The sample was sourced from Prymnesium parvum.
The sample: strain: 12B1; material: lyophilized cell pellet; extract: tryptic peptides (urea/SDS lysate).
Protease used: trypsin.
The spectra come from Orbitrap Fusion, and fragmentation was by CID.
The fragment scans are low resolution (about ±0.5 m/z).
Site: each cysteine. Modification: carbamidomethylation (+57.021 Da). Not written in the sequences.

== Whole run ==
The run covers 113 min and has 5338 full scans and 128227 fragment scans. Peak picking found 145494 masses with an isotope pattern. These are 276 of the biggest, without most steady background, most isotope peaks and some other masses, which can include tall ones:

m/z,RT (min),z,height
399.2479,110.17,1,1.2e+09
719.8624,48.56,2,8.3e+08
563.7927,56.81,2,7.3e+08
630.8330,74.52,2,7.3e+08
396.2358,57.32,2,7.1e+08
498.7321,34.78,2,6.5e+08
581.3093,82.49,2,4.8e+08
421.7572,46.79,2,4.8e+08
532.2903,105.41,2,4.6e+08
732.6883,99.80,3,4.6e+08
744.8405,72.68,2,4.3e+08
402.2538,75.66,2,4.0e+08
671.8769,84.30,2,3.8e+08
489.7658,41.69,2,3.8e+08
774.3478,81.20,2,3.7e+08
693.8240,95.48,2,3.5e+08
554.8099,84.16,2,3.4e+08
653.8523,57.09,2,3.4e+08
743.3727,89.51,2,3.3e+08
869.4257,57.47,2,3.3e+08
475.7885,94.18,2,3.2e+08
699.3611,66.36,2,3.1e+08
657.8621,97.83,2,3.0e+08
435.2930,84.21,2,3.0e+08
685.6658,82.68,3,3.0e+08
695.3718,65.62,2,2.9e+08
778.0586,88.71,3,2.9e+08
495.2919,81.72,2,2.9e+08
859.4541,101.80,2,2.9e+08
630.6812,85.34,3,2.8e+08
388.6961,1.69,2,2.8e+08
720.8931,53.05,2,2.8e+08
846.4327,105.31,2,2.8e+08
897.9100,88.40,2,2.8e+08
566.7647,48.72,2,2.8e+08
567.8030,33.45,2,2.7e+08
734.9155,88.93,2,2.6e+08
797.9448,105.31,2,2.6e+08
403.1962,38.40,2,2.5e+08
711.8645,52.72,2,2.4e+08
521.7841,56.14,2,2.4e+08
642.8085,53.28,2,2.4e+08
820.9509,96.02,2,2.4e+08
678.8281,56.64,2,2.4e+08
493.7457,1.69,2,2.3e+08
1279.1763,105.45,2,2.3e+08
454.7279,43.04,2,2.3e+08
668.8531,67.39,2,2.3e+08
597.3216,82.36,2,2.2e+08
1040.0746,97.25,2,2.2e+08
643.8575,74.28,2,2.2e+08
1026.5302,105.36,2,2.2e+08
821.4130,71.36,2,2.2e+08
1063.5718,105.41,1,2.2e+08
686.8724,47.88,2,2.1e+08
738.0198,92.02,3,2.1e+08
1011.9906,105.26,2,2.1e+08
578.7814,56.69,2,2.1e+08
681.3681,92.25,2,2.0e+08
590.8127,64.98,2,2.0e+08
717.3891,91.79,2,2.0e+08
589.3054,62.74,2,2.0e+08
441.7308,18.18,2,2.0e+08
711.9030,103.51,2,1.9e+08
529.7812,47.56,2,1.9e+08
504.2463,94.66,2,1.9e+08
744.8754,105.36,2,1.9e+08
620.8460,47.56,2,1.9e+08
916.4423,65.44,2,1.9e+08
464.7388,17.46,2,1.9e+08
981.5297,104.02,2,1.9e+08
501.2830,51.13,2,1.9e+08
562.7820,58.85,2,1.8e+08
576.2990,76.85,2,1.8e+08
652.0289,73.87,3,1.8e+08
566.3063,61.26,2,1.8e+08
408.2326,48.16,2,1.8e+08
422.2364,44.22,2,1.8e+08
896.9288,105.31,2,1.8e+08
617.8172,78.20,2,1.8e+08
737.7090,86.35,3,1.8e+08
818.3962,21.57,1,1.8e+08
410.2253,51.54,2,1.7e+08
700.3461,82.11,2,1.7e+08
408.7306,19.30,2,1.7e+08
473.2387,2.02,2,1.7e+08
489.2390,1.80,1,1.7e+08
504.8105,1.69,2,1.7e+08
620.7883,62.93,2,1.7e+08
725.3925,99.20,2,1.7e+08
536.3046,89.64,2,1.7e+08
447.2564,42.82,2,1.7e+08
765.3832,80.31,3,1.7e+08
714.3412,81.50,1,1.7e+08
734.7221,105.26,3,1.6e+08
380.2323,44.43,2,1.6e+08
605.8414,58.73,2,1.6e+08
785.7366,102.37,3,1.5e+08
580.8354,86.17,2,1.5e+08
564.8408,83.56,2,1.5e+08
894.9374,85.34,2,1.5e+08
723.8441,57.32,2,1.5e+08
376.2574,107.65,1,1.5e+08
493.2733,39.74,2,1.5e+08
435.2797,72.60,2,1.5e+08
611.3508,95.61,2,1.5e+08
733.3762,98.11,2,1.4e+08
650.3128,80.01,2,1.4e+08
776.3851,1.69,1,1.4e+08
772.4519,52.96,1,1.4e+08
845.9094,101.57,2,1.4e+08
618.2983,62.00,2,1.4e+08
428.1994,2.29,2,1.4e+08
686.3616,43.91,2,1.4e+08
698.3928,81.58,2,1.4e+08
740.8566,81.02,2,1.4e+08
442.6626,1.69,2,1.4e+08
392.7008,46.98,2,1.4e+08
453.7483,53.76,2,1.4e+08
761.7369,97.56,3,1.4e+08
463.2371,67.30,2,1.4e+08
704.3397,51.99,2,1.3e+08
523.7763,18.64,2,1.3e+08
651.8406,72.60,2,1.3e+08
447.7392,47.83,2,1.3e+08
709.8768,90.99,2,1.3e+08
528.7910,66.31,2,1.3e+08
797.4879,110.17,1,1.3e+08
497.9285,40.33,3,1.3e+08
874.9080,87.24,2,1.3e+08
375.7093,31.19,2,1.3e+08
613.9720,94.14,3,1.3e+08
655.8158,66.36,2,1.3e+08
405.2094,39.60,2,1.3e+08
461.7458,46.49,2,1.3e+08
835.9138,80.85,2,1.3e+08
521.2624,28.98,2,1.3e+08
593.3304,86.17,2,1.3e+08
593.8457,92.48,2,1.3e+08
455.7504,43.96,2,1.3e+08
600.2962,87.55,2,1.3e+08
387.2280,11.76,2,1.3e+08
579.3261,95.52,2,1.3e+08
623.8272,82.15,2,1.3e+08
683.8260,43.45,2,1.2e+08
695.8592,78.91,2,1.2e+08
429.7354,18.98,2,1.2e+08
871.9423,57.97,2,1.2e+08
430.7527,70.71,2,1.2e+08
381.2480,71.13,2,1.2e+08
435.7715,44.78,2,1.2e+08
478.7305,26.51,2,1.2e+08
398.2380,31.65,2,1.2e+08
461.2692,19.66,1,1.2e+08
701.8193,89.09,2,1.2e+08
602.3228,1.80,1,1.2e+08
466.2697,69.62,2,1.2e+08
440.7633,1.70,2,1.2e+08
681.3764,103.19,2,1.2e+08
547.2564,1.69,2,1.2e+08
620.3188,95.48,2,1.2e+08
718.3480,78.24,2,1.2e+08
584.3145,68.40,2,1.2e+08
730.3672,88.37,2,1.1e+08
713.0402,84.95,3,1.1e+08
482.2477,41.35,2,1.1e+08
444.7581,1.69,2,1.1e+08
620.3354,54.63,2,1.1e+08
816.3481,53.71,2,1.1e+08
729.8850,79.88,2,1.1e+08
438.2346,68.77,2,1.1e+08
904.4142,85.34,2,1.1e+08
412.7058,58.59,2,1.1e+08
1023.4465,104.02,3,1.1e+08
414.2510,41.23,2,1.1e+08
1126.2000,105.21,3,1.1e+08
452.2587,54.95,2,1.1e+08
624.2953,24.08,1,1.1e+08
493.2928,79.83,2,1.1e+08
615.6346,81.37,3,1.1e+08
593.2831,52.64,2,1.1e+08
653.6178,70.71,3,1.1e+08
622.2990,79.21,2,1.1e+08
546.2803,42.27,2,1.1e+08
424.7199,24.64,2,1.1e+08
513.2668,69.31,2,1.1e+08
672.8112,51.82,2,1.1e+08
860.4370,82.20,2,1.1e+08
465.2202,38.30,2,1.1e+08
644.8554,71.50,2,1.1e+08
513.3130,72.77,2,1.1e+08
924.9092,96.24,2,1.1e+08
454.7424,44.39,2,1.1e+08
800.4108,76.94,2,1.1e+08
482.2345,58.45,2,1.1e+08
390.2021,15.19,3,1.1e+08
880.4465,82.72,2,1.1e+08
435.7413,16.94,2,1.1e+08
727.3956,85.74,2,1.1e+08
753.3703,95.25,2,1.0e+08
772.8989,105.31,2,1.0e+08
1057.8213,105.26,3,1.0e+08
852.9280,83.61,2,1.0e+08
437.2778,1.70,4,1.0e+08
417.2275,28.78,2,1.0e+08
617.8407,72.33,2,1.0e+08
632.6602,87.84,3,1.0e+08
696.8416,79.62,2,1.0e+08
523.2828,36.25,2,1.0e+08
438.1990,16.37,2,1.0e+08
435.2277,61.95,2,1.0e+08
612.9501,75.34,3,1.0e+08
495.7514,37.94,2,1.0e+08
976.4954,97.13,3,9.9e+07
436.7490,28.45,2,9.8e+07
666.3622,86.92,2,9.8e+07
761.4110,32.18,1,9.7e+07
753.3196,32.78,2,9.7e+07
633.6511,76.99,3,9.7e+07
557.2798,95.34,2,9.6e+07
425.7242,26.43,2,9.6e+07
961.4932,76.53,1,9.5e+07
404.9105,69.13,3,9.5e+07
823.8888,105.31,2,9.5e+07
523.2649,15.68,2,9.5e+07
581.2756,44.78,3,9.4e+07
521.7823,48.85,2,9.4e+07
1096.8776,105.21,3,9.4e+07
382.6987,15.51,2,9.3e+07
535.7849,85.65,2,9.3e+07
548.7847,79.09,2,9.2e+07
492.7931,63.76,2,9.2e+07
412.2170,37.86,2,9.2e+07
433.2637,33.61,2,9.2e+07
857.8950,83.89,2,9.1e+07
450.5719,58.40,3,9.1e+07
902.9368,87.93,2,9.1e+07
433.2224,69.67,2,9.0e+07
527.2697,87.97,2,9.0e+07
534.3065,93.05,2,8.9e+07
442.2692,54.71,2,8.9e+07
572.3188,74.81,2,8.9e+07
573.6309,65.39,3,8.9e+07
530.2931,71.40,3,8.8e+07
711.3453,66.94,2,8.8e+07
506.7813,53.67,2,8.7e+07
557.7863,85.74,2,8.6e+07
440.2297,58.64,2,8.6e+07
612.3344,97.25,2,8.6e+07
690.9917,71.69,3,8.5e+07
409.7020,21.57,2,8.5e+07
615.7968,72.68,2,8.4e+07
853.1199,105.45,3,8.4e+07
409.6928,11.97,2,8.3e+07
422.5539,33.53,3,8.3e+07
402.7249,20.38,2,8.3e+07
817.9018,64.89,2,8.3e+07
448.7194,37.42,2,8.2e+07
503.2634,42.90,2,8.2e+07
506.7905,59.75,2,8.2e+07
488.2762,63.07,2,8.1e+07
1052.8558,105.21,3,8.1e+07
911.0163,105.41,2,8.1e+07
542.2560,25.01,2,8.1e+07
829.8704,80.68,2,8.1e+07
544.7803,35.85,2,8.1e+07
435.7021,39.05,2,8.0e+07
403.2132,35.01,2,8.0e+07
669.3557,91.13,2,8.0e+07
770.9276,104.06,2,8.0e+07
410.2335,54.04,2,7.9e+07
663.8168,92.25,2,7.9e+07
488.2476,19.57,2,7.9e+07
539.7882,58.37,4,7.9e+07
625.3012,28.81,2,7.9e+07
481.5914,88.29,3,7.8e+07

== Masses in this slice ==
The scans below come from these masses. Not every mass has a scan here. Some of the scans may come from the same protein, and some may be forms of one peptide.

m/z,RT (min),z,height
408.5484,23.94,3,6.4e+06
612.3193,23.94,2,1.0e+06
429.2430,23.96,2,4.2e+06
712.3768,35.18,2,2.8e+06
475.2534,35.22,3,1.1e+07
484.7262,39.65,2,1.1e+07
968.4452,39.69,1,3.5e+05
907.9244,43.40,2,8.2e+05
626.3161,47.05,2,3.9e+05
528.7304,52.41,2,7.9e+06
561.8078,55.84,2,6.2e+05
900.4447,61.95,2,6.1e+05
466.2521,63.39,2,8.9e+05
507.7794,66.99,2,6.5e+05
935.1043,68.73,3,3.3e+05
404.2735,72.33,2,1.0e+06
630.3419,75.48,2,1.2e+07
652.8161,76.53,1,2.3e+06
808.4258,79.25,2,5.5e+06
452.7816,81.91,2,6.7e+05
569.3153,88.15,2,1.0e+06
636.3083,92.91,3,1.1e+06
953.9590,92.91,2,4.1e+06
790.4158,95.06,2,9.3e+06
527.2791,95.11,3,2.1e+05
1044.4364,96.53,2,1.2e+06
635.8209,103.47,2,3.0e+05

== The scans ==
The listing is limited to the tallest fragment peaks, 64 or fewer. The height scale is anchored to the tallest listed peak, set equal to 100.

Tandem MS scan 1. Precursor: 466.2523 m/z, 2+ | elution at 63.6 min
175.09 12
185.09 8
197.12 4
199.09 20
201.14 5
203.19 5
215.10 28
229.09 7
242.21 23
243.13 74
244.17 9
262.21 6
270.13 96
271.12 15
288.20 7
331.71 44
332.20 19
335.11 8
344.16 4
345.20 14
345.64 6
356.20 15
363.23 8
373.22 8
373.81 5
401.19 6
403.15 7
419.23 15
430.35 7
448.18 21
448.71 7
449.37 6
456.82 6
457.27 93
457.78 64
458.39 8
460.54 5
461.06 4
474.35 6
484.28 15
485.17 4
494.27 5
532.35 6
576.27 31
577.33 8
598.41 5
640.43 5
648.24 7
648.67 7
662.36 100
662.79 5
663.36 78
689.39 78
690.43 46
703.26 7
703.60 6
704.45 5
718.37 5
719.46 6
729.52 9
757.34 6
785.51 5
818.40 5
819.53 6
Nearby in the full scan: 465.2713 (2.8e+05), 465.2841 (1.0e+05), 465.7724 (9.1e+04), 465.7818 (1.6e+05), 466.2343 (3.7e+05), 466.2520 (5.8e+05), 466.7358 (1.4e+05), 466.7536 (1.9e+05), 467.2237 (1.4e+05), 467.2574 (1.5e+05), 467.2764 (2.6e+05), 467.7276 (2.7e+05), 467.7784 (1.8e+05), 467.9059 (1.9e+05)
Potential peptides:
#1 LELQLCR, 99%
Marked peaks: 175.09 y1; 215.10 a2; 243.13 b2; 335.11 y2; 345.20 y5²⁺; 356.20 b3; 448.18 y3; 457.27 parent-H2O²⁺; 484.28 b4; 485.17 b4 isotope; 576.27 y4; 577.33 y4 isotope; 689.39 y5; 690.43 y5 isotope; 757.34 b6; 818.40 y6

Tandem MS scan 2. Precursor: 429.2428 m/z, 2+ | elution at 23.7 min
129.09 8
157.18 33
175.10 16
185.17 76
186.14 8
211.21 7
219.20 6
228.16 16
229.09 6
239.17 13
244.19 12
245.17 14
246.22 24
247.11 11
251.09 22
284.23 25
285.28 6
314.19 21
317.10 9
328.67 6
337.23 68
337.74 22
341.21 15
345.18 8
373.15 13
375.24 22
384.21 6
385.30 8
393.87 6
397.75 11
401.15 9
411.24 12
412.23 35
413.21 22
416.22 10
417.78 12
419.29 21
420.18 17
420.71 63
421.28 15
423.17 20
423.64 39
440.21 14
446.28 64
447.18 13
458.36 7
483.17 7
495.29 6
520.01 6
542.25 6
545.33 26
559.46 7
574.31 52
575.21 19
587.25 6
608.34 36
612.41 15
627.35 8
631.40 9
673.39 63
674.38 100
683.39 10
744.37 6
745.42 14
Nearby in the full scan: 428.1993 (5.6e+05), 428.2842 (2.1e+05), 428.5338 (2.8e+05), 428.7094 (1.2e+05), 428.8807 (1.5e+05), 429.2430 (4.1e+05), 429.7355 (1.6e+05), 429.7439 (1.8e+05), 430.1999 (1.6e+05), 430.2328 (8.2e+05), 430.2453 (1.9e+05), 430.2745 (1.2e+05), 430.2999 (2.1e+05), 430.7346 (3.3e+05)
Potential peptides:
#1 LAVQAEAR, 98%
Marked peaks: 157.18 a2; 175.10 y1; 185.17 b2; 228.16 y2-H2O; 246.22 y2; 284.23 b3; 337.23 y6²⁺; 375.24 y3; 384.21 a4; 412.23 b4; 420.71 parent-H2O²⁺; 446.28 y4; 447.18 y4 isotope; 574.31 y5; 575.21 y5 isotope; 612.41 b6; 673.39 y6; 683.39 b7; 744.37 y7

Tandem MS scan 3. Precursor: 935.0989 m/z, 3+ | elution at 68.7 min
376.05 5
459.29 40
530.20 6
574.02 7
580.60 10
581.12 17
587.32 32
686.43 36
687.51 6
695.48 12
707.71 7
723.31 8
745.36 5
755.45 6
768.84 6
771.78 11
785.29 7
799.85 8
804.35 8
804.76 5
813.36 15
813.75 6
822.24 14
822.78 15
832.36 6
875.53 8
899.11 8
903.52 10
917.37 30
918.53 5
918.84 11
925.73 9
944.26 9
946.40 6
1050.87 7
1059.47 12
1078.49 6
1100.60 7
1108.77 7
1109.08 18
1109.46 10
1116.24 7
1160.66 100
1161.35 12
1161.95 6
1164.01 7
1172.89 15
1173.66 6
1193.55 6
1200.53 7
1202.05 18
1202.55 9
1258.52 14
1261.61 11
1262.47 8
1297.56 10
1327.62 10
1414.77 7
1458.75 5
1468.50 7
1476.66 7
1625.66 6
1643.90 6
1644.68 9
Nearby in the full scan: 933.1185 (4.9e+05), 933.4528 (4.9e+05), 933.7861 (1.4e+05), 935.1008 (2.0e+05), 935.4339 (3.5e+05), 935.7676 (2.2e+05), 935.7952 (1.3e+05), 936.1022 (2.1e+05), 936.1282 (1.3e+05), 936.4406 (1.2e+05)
Potential peptides:
#1 ASEIGSTGEGDHSVSGATPYDVVGAPGSAK, 90%
Marked peaks: 459.29 y5; 530.20 y6; 581.12 y12²⁺; 587.32 y7; 686.43 y8; 687.51 y8 isotope; 695.48 y15²⁺; 707.71 b15²⁺; 771.78 b17²⁺; 804.35 a9; 813.36 b18-H2O²⁺; 822.24 b18²⁺; 832.36 b9; 1059.47 b22²⁺; 1109.08 b23²⁺; 1160.66 y12; 1164.01 b25-H2O²⁺; 1200.53 a13; 1202.05 y26²⁺; 1258.52 y27²⁺; 1261.61 y13; 1262.47 y13 isotope; 1327.62 b14; 1414.77 b15; 1458.75 y16-H2O; 1476.66 y16; 1625.66 b18-H2O

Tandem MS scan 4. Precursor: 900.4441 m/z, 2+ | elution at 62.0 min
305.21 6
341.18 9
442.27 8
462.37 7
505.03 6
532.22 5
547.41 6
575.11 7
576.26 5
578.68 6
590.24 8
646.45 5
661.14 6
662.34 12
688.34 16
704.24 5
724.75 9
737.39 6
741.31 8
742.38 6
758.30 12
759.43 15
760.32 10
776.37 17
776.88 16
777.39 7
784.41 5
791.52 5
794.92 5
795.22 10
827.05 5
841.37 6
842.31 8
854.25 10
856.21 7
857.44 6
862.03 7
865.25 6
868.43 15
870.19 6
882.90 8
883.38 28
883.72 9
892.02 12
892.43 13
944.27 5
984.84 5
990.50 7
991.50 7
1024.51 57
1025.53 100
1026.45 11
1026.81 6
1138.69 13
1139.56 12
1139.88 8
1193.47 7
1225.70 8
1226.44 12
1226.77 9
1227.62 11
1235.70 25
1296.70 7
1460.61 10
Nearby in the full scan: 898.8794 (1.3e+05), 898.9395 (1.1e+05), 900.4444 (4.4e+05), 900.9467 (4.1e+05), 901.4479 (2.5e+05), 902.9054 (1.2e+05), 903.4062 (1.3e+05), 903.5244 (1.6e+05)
Potential peptides:
#1 VLQYASNPSSYQSTVR, 90%
Marked peaks: 341.18 b3; 462.37 y4; 547.41 a5; 590.24 y5; 662.34 b6; 758.30 b7-H2O; 759.43 b7-NH3; 776.37 b7; 892.43 parent-NH3²⁺; 1024.51 y9; 1138.69 y10; 1193.47 b11-NH3; 1225.70 y11; 1296.70 y12

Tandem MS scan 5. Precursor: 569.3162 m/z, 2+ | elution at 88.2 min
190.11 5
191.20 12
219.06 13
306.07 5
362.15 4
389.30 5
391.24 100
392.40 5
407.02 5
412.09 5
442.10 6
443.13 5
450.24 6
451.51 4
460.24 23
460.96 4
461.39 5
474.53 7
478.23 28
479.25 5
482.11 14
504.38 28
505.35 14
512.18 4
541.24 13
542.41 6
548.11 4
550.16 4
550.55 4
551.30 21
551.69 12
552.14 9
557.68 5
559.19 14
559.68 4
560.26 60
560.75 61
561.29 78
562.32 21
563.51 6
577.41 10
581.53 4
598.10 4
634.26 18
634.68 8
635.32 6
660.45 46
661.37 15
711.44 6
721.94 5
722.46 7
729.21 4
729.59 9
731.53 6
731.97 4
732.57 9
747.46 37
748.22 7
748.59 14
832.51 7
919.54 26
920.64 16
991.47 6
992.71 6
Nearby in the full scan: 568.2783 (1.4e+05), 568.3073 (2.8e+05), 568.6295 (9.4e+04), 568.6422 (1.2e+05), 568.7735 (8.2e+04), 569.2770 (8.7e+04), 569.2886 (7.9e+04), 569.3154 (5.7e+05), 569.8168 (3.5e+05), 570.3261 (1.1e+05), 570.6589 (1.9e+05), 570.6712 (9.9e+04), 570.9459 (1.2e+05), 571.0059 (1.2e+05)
Potential peptides:
#1 AFSTAVGLPFK, 99%
Marked peaks: 191.20 a2; 219.06 b2; 306.07 b3; 389.30 b4-H2O; 391.24 y3; 392.40 y3 isotope; 450.24 a5; 460.24 b5-H2O or y9²⁺; 478.23 b5; 479.25 b5 isotope; 504.38 y4; 560.75 parent-H2O²⁺; 561.29 y5; 562.32 y5 isotope; 577.41 b6; 634.26 b7; 660.45 y6; 661.37 y6 isotope; 731.53 y7; 747.46 b8; 832.51 y8; 919.54 y9; 920.64 y9 isotope; 991.47 b10

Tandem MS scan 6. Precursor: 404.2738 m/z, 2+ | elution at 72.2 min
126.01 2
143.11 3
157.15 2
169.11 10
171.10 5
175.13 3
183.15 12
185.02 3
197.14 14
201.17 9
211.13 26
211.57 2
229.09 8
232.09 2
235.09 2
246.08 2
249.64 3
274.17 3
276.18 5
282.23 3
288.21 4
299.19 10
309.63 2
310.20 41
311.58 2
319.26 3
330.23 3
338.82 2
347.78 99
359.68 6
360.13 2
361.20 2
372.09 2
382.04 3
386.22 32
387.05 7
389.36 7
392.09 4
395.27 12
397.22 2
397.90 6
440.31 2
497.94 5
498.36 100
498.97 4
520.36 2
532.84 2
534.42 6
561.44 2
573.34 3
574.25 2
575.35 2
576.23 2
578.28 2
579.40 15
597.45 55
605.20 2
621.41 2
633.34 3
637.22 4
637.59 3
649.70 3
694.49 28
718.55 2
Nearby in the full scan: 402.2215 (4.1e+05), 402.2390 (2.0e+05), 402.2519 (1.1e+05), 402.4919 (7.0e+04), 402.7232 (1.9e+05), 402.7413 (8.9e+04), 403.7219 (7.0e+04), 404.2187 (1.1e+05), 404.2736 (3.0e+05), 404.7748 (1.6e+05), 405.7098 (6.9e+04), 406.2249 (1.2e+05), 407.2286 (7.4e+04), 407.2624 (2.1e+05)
Potential peptides:
#1 IPVPILR, 99%
Marked peaks: 157.15 y1-H2O; 175.13 y1; 183.15 a2; 211.13 b2; 282.23 a3; 288.21 y2; 299.19 y5²⁺; 310.20 b3; 347.78 y6²⁺; 395.27 parent-H2O²⁺; 498.36 y4; 520.36 b5; 579.40 y5-H2O; 597.45 y5; 633.34 b6; 694.49 y6

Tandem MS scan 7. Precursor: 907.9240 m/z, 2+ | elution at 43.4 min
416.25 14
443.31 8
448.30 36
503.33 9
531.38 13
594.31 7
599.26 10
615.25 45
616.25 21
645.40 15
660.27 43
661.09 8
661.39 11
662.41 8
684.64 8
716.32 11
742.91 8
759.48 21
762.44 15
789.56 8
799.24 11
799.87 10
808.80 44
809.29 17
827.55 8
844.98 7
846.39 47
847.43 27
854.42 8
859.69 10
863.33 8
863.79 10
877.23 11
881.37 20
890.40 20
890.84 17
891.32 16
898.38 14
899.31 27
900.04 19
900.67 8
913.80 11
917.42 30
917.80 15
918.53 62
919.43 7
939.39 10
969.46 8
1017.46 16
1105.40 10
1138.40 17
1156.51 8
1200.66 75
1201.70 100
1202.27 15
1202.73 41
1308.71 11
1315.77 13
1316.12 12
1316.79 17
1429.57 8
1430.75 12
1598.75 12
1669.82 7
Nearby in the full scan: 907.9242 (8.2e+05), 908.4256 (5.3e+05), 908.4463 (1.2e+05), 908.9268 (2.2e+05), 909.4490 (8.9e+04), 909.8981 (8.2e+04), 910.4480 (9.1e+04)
Potential peptides:
#1 AQGENDPSVASVEANQAK, 99%
Marked peaks: 443.31 y4-NH3; 531.38 y5; 615.25 b6; 616.25 b6 isotope; 660.27 y6; 661.09 y6 isotope; 759.48 y7; 799.24 b8; 808.80 y16²⁺; 846.39 y8; 847.43 y8 isotope; 863.33 y17-H2O²⁺; 881.37 b9-NH3; 898.38 b9; 917.42 y9; 969.46 b10; 1138.40 b12-NH3; 1200.66 y12; 1315.77 y13; 1429.57 y14; 1598.75 y16-NH3

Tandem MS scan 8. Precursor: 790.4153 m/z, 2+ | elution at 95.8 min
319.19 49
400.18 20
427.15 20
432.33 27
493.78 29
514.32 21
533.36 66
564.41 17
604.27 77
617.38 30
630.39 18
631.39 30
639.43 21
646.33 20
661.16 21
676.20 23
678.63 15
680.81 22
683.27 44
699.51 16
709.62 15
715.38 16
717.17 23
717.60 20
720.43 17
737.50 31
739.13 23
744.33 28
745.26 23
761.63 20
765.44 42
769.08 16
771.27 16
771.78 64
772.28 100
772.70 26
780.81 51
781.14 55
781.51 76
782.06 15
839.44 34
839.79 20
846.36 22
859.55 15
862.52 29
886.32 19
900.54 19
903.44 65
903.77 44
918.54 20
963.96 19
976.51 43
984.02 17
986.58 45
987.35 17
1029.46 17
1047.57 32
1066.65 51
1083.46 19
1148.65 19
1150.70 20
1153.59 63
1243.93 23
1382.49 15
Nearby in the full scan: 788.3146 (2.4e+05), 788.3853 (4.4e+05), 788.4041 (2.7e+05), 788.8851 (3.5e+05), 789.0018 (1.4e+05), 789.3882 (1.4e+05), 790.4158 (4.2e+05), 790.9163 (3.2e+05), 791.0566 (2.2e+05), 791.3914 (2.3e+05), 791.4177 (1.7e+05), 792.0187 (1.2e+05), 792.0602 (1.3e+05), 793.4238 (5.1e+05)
Potential peptides:
#1 LAELSYGEIATLSGR, 99%
Marked peaks: 319.19 y3; 427.15 b4; 432.33 y4; 514.32 b5; 533.36 y5; 604.27 y6; 781.51 parent-H2O²⁺; 846.36 y8; 903.44 y9; 976.51 b9; 1029.46 b10-H2O; 1047.57 b10; 1066.65 y10; 1148.65 b11; 1153.59 y11

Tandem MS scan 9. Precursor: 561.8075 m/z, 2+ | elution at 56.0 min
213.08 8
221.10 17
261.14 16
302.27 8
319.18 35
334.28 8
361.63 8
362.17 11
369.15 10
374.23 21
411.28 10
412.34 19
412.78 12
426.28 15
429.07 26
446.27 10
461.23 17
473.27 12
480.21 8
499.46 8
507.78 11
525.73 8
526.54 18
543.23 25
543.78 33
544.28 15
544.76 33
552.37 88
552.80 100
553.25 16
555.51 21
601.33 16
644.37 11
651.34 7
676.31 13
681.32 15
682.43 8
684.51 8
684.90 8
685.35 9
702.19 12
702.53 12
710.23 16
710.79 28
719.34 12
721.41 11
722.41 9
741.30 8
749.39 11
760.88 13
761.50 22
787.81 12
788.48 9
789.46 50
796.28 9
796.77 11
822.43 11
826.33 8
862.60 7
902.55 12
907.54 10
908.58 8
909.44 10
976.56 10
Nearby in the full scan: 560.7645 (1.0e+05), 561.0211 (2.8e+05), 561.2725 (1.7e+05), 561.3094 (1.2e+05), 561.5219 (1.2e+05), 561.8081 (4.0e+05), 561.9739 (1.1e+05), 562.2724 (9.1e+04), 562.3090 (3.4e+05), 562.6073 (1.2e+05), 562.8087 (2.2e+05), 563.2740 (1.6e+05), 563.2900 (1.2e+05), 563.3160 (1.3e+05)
Potential peptides:
#1 YGLSTQVINK, 99%
Marked peaks: 221.10 b2; 261.14 y2; 334.28 b3; 374.23 y3; 473.27 y4; 552.80 parent-H2O²⁺; 601.33 y5; 684.51 y6-H2O; 685.35 y6-NH3; 702.53 y6; 721.41 a7; 749.39 b7; 789.46 y7; 862.60 b8; 902.55 y8; 976.56 b9

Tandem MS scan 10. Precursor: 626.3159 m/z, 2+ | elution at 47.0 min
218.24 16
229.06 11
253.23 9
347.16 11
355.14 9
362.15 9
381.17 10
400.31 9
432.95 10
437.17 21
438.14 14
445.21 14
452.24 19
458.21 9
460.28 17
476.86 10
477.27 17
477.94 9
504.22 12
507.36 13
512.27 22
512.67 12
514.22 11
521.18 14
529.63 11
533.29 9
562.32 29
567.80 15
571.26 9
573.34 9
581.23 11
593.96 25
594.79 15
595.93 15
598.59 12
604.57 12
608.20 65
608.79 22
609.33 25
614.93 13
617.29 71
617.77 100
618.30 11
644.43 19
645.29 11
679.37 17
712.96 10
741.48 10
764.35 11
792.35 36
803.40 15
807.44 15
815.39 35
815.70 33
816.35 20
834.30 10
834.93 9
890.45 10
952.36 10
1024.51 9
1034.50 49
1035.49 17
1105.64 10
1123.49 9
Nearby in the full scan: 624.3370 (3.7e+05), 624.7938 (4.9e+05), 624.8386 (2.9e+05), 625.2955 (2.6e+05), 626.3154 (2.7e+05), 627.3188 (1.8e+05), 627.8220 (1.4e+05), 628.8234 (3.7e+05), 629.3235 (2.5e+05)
Potential peptides:
#1 (+27.99)-AEAHGNAILEAK, 85%
Marked peaks: 218.24 y2; 229.06 b2; 347.16 y3; 437.17 b4; 460.28 y4; 476.86 y9²⁺; 512.27 y10²⁺; 573.34 y5; 608.20 b6; 617.29 parent-H2O²⁺; 644.43 y6; 679.37 b7; 792.35 b8; 815.39 y8; 1034.50 b10; 1035.49 b10 isotope; 1105.64 b11

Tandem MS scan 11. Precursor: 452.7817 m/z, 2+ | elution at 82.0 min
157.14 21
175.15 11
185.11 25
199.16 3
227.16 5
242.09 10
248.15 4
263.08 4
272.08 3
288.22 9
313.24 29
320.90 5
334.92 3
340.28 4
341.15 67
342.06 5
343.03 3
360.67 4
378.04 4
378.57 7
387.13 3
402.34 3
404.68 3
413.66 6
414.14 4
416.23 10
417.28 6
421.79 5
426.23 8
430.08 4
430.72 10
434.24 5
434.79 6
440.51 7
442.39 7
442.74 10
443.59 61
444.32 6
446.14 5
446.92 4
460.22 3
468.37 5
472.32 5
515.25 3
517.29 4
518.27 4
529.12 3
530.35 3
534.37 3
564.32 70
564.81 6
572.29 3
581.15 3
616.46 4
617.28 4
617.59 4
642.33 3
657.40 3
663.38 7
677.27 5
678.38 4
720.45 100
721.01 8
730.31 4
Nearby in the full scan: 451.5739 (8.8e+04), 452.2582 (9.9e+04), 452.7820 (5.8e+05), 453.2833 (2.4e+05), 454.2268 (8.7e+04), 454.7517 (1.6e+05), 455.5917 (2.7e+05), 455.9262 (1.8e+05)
Potential peptides:
#1 ALGVLYLR, 99%
Marked peaks: 157.14 a2; 175.15 y1; 185.11 b2; 242.09 b3; 288.22 y2; 313.24 a4; 341.15 b4; 434.24 y3-NH3; 443.59 parent-H2O²⁺; 564.32 y4; 617.28 b6; 663.38 y5; 720.45 y6

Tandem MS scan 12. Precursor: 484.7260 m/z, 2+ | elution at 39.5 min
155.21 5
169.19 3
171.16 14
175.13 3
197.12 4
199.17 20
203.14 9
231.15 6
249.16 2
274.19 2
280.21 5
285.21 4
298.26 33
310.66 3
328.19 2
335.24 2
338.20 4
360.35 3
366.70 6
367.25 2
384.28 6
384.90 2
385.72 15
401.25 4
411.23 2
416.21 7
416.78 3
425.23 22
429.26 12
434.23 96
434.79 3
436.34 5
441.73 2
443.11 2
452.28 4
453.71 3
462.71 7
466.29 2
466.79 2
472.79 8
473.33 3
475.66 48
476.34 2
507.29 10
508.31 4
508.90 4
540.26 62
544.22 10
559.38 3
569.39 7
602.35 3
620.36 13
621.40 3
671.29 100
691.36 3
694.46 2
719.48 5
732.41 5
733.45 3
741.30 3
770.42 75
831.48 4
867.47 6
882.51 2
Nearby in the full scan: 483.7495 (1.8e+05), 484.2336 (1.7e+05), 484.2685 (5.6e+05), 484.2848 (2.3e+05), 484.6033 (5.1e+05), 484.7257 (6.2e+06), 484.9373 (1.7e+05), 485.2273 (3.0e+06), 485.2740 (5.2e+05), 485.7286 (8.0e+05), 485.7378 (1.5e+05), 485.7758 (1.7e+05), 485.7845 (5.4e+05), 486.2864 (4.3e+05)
Potential peptides:
#1 TPVMDSYR, 99%
Marked peaks: 171.16 a2; 175.13 y1; 199.17 b2; 280.21 b3-H2O; 298.26 b3; 338.20 y2; 385.72 y6²⁺; 401.25 a4; 411.23 b4-H2O; 425.23 y3; 429.26 b4; 434.23 y7²⁺; 475.66 parent-H2O²⁺; 540.26 y4; 544.22 b5; 671.29 y5; 770.42 y6; 867.47 y7

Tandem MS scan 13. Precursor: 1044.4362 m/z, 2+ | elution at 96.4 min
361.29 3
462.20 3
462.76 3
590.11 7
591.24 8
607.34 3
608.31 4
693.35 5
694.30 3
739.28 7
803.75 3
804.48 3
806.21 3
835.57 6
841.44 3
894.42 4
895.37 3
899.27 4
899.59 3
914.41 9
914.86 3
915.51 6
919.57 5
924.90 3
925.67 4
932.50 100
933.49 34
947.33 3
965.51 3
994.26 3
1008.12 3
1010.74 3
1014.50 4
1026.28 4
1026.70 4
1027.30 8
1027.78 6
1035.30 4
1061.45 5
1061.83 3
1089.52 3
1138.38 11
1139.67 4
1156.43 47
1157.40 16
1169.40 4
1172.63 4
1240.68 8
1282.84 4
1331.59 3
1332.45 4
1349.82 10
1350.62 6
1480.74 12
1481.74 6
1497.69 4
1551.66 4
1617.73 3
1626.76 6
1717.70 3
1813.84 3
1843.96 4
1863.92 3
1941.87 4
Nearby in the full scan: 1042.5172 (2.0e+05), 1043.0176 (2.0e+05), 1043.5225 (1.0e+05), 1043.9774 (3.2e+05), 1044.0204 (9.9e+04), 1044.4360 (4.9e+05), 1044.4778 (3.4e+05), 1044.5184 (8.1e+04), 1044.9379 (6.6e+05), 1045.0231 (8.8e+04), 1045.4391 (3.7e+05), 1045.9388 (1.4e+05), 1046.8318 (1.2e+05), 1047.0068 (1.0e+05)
Potential peptides:
#1 EMFEAMCQEPPFETDVK, 99%
Marked peaks: 361.29 y3; 462.20 y4; 608.31 b5; 739.28 b6; 835.57 y7; 899.27 b7; 914.41 y15²⁺ or y8-H2O; 932.50 y8; 933.49 y8 isotope; 1027.30 b8; 1138.38 b9-H2O; 1156.43 b9; 1157.40 b9 isotope; 1172.63 y10-NH3; 1331.59 y11-H2O; 1349.82 y11; 1480.74 y12; 1481.74 y12 isotope; 1497.69 b12; 1551.66 y13; 1626.76 b13

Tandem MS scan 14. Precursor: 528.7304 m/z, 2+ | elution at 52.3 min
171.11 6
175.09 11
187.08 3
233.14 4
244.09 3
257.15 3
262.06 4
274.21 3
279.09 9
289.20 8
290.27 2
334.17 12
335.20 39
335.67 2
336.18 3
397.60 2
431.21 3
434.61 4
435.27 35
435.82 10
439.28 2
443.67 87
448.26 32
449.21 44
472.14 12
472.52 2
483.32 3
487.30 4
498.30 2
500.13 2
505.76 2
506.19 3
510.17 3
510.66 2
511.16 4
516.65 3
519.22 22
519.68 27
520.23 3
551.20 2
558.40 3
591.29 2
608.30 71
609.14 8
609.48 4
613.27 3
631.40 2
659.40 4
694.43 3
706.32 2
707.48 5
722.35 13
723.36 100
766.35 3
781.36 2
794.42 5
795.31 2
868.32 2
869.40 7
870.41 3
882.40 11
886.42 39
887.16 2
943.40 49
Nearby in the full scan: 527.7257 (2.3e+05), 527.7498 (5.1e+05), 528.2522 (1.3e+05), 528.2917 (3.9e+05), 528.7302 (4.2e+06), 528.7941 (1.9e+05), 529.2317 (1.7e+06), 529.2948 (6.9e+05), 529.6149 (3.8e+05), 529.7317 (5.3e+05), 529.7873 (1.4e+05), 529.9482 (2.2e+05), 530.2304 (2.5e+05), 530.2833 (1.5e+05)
Potential peptides:
#1 LGYDCICR, 99%
Marked peaks: 171.11 b2; 175.09 y1; 334.17 b3; 335.20 y2; 443.67 y6²⁺; 448.26 y3; 449.21 b4; 472.14 y7²⁺; 519.68 parent-H2O²⁺; 608.30 y4; 609.14 y4 isotope; 706.32 y5-NH3; 722.35 b6; 723.36 y5; 868.32 y6-H2O; 869.40 y6-NH3; 870.41 y6-NH3 isotope; 882.40 b7; 886.42 y6; 943.40 y7

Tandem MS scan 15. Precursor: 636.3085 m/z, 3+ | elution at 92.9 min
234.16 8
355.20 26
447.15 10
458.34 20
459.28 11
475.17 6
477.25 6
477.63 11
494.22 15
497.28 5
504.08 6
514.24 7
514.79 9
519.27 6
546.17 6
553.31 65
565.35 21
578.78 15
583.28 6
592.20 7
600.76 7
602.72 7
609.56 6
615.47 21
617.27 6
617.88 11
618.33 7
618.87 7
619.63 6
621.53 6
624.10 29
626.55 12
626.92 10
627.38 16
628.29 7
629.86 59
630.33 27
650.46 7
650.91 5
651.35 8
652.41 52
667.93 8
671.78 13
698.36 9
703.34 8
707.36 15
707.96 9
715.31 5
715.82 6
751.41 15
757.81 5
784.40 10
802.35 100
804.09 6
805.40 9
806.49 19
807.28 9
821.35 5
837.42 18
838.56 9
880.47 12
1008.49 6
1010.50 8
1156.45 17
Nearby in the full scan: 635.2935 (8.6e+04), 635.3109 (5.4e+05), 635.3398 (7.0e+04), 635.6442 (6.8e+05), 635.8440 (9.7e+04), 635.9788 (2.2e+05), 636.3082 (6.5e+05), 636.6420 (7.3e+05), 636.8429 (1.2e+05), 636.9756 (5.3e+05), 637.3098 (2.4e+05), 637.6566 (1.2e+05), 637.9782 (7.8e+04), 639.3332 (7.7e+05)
Potential peptides:
#1 APGSCETVPAGEVSAFLSK, 99%
Marked peaks: 234.16 y2; 494.22 y4; 514.24 b11²⁺; 553.31 y11²⁺; 565.35 y5; 578.78 b12²⁺; 630.33 parent-H2O³⁺; 652.41 y6; 671.78 b14²⁺; 698.36 b15-H2O²⁺; 703.34 b7; 707.36 b15²⁺; 751.41 y7; 784.40 b8-H2O; 802.35 b8; 837.42 b17²⁺; 880.47 y8; 1008.49 y10; 1156.45 b12

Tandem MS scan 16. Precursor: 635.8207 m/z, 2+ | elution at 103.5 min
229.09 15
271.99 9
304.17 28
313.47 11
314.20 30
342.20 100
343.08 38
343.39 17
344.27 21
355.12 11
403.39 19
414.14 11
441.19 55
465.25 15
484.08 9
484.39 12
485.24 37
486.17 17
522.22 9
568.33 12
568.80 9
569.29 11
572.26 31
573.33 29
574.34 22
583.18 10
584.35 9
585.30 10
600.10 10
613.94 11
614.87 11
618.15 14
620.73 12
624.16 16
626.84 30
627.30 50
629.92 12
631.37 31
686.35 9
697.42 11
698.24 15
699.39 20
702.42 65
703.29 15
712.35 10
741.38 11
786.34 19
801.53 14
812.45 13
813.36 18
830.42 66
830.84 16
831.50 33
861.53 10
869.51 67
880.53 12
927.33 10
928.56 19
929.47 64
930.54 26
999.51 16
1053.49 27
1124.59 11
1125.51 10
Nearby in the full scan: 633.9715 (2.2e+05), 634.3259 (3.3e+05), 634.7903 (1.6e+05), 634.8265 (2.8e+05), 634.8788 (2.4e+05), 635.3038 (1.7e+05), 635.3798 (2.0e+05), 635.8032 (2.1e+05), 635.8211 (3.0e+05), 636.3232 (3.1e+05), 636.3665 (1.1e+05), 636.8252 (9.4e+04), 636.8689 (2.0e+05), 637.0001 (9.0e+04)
Potential peptides:
#1 (+27.99)-EALVQAFEHAK, 85%
Marked peaks: 229.09 b2; 314.20 a3; 342.20 b3; 355.12 y3; 441.19 b4; 465.25 y8²⁺; 484.39 y4; 627.30 parent-H2O²⁺; 631.37 y5; 702.42 y6; 703.29 y6 isotope; 812.45 y7-H2O; 813.36 y7-NH3; 830.42 y7; 929.47 y8; 930.54 y8 isotope; 1053.49 b9; 1124.59 b10; 1125.51 b10 isotope

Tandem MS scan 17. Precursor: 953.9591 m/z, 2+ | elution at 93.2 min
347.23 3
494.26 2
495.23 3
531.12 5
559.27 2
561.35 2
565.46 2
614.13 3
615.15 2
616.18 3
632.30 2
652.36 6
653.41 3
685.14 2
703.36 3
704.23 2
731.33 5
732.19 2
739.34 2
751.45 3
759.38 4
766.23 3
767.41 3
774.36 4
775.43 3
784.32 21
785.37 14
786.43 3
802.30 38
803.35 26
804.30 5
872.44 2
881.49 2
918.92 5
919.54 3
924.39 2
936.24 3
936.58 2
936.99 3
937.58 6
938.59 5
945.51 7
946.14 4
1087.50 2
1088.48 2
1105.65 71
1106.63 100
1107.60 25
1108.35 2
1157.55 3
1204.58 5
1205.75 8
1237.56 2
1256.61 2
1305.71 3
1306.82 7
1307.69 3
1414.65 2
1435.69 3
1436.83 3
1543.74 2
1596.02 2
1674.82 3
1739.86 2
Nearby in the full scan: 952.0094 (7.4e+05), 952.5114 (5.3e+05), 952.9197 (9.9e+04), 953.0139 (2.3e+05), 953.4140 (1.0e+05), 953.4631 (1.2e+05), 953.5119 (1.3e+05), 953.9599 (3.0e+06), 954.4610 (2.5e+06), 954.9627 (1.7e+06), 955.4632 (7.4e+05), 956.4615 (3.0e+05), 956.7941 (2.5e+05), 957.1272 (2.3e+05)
The same neutral mass as scan 15, at another charge and at about the same time. Shared peaks include that scan's b7, b8, y4, y5, y6 and y7.
Potential peptides:
#1 APGSCETVPAGEVSAFLSK, 99%
Marked peaks: 347.23 y3; 494.26 y4; 565.46 y5; 652.36 y6; 685.14 b7-H2O; 703.36 b7; 751.45 y7; 774.36 a8; 784.32 b8-H2O; 785.37 b8-H2O isotope; 802.30 b8; 881.49 b9-H2O; 919.54 y9-H2O; 937.58 y9; 1088.48 y11-NH3; 1105.65 y11; 1204.58 y12; 1237.56 b13-H2O; 1305.71 y13

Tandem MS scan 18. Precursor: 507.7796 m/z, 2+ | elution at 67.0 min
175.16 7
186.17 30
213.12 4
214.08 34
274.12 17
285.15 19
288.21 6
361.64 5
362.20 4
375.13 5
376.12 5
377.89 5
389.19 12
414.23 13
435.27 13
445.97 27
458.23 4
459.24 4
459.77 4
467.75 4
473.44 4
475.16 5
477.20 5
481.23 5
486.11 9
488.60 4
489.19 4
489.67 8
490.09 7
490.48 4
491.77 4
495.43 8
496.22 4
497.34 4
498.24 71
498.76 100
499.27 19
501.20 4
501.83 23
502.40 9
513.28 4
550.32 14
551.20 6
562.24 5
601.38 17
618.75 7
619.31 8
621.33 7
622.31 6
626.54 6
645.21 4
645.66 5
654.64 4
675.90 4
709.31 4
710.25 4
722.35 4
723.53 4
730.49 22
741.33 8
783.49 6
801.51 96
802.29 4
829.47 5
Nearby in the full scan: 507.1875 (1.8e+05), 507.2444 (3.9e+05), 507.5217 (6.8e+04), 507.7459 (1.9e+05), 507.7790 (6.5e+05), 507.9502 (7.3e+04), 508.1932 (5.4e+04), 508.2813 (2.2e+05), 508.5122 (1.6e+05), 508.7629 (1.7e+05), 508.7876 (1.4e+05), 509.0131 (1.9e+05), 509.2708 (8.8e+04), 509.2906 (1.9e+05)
Potential peptides:
#1 NVAEVLDVR, 99%
Marked peaks: 175.16 y1; 186.17 a2; 214.08 b2; 274.12 y2; 285.15 b3; 389.19 y3; 414.23 b4; 498.76 parent-H2O²⁺; 502.40 y4; 513.28 b5; 601.38 y5; 730.49 y6; 741.33 b7; 783.49 y7-H2O; 801.51 y7

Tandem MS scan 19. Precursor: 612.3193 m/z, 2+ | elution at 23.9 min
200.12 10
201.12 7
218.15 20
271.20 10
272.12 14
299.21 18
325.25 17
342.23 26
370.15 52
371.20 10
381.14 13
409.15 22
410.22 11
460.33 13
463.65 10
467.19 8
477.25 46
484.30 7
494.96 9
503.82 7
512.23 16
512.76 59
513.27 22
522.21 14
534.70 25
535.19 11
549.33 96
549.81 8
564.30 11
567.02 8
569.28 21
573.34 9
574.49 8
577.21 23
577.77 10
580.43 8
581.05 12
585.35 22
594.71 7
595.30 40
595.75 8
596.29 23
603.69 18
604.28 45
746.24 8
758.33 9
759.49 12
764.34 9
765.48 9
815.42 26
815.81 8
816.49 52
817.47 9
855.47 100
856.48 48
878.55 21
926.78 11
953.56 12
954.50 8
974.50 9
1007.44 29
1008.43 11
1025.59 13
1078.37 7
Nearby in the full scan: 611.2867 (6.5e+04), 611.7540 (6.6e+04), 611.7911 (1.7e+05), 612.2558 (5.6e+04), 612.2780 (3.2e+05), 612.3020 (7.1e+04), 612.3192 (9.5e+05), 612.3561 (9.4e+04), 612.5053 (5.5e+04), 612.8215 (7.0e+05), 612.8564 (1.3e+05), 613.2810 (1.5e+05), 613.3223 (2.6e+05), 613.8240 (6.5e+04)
Relative to scan 10, the neutral mass is about 27.99 Da lighter. The peaks in common include scan 10's y2, y4, y5, y8, y9²⁺ and y10²⁺. Moved by the same mass: that scan's b4 to 409.15, b6 to 580.43, b8 to 764.34.
Potential peptides:
#1 AEAHGNAILEAK, 99%
Marked peaks: 200.12 y2-H2O; 218.15 y2; 272.12 b3; 381.14 a4; 409.15 b4; 460.33 y4; 477.25 y9²⁺; 512.76 y10²⁺; 573.34 y5; 580.43 b6; 604.28 parent-NH3²⁺; 746.24 b8-H2O; 758.33 y7; 764.34 b8; 815.42 y8

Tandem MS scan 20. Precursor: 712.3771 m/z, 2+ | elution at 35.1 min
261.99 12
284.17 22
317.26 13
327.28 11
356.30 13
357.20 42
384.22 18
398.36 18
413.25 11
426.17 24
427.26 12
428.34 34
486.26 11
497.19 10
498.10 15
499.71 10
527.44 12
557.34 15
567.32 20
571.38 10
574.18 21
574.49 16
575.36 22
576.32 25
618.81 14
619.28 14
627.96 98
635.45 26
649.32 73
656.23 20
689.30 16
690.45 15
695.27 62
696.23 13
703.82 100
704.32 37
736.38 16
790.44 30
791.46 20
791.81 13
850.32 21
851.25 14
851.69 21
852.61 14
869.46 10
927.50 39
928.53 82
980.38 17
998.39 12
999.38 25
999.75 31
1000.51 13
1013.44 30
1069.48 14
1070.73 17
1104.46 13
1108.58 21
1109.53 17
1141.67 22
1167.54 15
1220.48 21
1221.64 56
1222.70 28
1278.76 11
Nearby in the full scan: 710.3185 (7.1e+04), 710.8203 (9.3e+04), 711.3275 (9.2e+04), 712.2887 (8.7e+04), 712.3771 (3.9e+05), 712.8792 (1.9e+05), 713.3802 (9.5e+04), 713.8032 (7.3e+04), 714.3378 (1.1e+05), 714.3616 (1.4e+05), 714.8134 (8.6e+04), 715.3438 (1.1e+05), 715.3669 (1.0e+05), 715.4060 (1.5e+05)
Potential peptides:
#1 AVIAAAHTDEQIGK, 99%
Marked peaks: 284.17 b3; 317.26 y3; 327.28 a4; 398.36 a5; 426.17 b5; 497.19 b6; 499.71 y9²⁺; 574.18 y5; 689.30 y6; 704.32 parent-NH3²⁺; 790.44 y7; 850.32 b9; 851.25 b9 isotope; 927.50 y8; 980.38 y9-H2O; 998.39 y9; 1069.48 y10; 1220.48 b12

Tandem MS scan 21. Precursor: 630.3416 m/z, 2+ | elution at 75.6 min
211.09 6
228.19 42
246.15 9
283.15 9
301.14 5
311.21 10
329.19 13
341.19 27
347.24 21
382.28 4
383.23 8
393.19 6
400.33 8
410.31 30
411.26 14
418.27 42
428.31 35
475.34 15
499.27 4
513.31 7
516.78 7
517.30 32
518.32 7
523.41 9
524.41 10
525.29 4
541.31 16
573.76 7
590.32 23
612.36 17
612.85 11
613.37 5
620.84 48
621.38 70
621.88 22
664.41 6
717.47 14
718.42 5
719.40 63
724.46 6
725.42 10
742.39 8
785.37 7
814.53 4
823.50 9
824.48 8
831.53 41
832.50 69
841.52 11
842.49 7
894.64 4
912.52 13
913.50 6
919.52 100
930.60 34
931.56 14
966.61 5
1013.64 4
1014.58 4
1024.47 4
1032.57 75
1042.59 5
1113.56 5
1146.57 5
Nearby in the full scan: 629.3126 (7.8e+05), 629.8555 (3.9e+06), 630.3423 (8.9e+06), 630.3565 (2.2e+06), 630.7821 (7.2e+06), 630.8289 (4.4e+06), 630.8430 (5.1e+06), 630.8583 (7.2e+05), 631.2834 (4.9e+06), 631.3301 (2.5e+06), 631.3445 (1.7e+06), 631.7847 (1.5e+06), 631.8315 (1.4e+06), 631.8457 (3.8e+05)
Potential peptides:
#1 INLSLEDGSIAK, 99%
Marked peaks: 211.09 b2-NH3; 228.19 b2; 341.19 b3; 410.31 b4-H2O; 418.27 y4; 428.31 b4; 475.34 y5; 513.31 a5; 516.78 y10²⁺; 523.41 b5-H2O; 524.41 b5-NH3; 525.29 b5-NH3 isotope; 541.31 b5; 573.76 y11²⁺; 590.32 y6; 621.38 parent-H2O²⁺; 719.40 y7; 785.37 b7; 832.50 y8; 842.49 b8; 912.52 b9-NH3; 913.50 b9-NH3 isotope; 919.52 y9; 1024.47 b10-H2O; 1032.57 y10; 1042.59 b10; 1113.56 b11; 1146.57 y11

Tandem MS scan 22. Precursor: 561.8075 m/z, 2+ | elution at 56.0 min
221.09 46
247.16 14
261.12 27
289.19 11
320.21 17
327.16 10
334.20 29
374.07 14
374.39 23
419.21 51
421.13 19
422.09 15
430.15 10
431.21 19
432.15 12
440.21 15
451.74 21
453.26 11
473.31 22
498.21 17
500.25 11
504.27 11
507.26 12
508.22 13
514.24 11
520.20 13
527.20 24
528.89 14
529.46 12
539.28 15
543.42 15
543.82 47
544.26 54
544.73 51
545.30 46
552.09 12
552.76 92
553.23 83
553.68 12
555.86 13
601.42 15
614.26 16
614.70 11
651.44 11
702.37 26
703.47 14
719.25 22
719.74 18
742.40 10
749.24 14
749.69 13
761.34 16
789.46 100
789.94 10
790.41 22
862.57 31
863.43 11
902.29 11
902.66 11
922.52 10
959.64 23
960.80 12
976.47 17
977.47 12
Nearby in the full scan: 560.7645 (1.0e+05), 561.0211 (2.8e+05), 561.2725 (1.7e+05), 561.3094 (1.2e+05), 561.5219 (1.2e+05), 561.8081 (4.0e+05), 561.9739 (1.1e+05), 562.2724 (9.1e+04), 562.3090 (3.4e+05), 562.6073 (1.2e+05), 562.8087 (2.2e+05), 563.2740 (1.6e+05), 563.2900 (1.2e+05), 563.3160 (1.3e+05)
The same precursor as scan 9 and at about the same time. The peaks in common include scan 9's b9, y2, y3, y4, y5, y6, y7 and y8.
Potential peptides:
#1 YGLSTQVINK, 99%
Marked peaks: 221.09 b2; 261.12 y2; 334.20 b3; 374.39 y3; 421.13 b4; 473.31 y4; 504.27 b5-H2O; 552.76 parent-H2O²⁺; 601.42 y5; 702.37 y6; 703.47 y6 isotope; 749.24 b7; 789.46 y7; 862.57 b8; 863.43 b8 isotope; 902.66 y8; 959.64 y9; 960.80 y9 isotope; 976.47 b9; 977.47 b9 isotope

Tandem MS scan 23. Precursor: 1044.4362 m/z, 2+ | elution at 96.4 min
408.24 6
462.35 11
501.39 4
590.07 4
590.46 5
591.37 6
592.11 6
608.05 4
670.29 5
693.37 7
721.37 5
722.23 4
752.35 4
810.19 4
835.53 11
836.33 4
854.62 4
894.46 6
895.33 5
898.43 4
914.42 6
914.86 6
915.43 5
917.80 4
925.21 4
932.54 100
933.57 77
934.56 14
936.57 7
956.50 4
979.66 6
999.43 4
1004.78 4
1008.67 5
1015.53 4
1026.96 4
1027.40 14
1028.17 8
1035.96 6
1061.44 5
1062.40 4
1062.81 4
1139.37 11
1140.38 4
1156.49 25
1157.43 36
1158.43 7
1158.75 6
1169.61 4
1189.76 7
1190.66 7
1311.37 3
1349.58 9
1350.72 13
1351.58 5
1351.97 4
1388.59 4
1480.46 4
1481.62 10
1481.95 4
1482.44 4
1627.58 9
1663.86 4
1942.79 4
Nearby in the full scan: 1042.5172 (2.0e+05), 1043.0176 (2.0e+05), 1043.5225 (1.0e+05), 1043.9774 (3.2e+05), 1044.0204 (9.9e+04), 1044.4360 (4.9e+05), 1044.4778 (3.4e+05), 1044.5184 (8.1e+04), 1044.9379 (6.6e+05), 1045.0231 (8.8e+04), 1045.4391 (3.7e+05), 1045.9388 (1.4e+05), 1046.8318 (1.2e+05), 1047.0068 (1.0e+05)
Same precursor as scan 13 and at about the same time. The peaks in common include that scan's b8, b9, y4, y7, y8 and y11.
Potential peptides:
#1 EMFEAMCQEPPFETDVK, 99%
Marked peaks: 408.24 b3; 462.35 y4; 591.37 y5; 835.53 y7; 836.33 y7 isotope; 932.54 y8; 999.43 a8; 1027.40 b8; 1061.44 y9; 1062.40 y9 isotope; 1139.37 b9-NH3; 1140.38 b9-NH3 isotope; 1156.49 b9; 1189.76 y10; 1349.58 y11; 1350.72 b11; 1351.58 b11 isotope; 1663.86 y14-NH3

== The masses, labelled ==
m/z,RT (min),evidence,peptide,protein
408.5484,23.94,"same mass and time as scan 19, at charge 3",AEAHGNAILEAK,"phosphoglycerate mutase (2,3-diphosphoglycerate-independent) (A0AB34KCV0)"
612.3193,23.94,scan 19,AEAHGNAILEAK,"phosphoglycerate mutase (2,3-diphosphoglycerate-independent) (A0AB34KCV0)"
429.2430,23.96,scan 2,LAVQAEAR,Uncharacterized protein (A0AB34K0N2)
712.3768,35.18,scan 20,AVIAAAHTDEQIGK,"phosphoglycerate mutase (2,3-diphosphoglycerate-independent) (A0AB34KCV0)"
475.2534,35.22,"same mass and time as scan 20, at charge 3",AVIAAAHTDEQIGK,"phosphoglycerate mutase (2,3-diphosphoglycerate-independent) (A0AB34KCV0)"
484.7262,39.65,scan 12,TPVMDSYR,"phosphoglycerate mutase (2,3-diphosphoglycerate-independent) (A0AB34KCV0)"
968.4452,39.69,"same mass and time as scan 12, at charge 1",TPVMDSYR,"phosphoglycerate mutase (2,3-diphosphoglycerate-independent) (A0AB34KCV0)"
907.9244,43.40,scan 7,AQGENDPSVASVEANQAK,Uncharacterized protein (A0AB34K0N2)
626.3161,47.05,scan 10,(+27.99)-AEAHGNAILEAK,"phosphoglycerate mutase (2,3-diphosphoglycerate-independent) (A0AB34KCV0)"
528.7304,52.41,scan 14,LGYDCICR,"phosphoglycerate mutase (2,3-diphosphoglycerate-independent) (A0AB34KCV0)"
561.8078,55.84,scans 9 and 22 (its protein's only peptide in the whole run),YGLSTQVINK,Uncharacterized protein (A0AB34JDB2) (rests on one peptide)
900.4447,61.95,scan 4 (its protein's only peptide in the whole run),VLQYASNPSSYQSTVR,Uncharacterized protein (A0AB34ISD4) (rests on one peptide)
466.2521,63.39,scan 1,LELQLCR,Uncharacterized protein (A0AB34K0N2)
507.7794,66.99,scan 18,NVAEVLDVR,EamA domain-containing protein (A0AB34IDA9)
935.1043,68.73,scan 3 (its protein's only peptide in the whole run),ASEIGSTGEGDHSVSGATPYDVVGAPGSAK,Transmembrane protein (A0AB34K2F0) (rests on one peptide)
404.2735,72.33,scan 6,IPVPILR,Pre-mRNA-splicing factor 38 (A0AB34K295)
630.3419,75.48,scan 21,INLSLEDGSIAK,"phosphoglycerate mutase (2,3-diphosphoglycerate-independent) (A0AB34KCV0)"
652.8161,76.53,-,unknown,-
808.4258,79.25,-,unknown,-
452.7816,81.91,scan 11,ALGVLYLR,Pre-mRNA-splicing factor 38 (A0AB34K295)
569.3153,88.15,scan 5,AFSTAVGLPFK,EamA domain-containing protein (A0AB34IDA9)
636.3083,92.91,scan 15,APGSCETVPAGEVSAFLSK,"phosphoglycerate mutase (2,3-diphosphoglycerate-independent) (A0AB34KCV0)"
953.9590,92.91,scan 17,APGSCETVPAGEVSAFLSK,"phosphoglycerate mutase (2,3-diphosphoglycerate-independent) (A0AB34KCV0)"
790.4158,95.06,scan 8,LAELSYGEIATLSGR,"phosphoglycerate mutase (2,3-diphosphoglycerate-independent) (A0AB34KCV0)"
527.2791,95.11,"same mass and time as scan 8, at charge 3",LAELSYGEIATLSGR,"phosphoglycerate mutase (2,3-diphosphoglycerate-independent) (A0AB34KCV0)"
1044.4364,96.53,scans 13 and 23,EMFEAMCQEPPFETDVK,"phosphoglycerate mutase (2,3-diphosphoglycerate-independent) (A0AB34KCV0)"
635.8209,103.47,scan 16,(+27.99)-EALVQAFEHAK,"phosphoglycerate mutase (2,3-diphosphoglycerate-independent) (A0AB34KCV0)"

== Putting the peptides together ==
- Scans 1, 2 and 7: 3 peptides of Uncharacterized protein (AB1Y20_009415, A0AB34K0N2). These scans cover residues 96-103, 313-319 and 513-530 of its 615 residues.
- Scans 5 and 18: 2 peptides of EamA domain-containing protein (AB1Y20_016633, A0AB34IDA9). These scans cover residues 205-215 and 298-306 of its 680 residues.
- Scans 6 and 11: 2 peptides of Pre-mRNA-splicing factor 38 (AB1Y20_015713, A0AB34K295). These scans cover residues 154-161 and 217-223 of its 297 residues.
- Scans 8, 10, 12, 13, 14, 15, 16, 17, 19, 20, 21 and 23: 9 peptides of phosphoglycerate mutase (2,3-diphosphoglycerate-independent) (AB1Y20_001712, A0AB34KCV0). These scans cover residues 17-36, 82-93, 95-105, 171-185, 200-226, 266-282 and 410-423 of its 509 residues.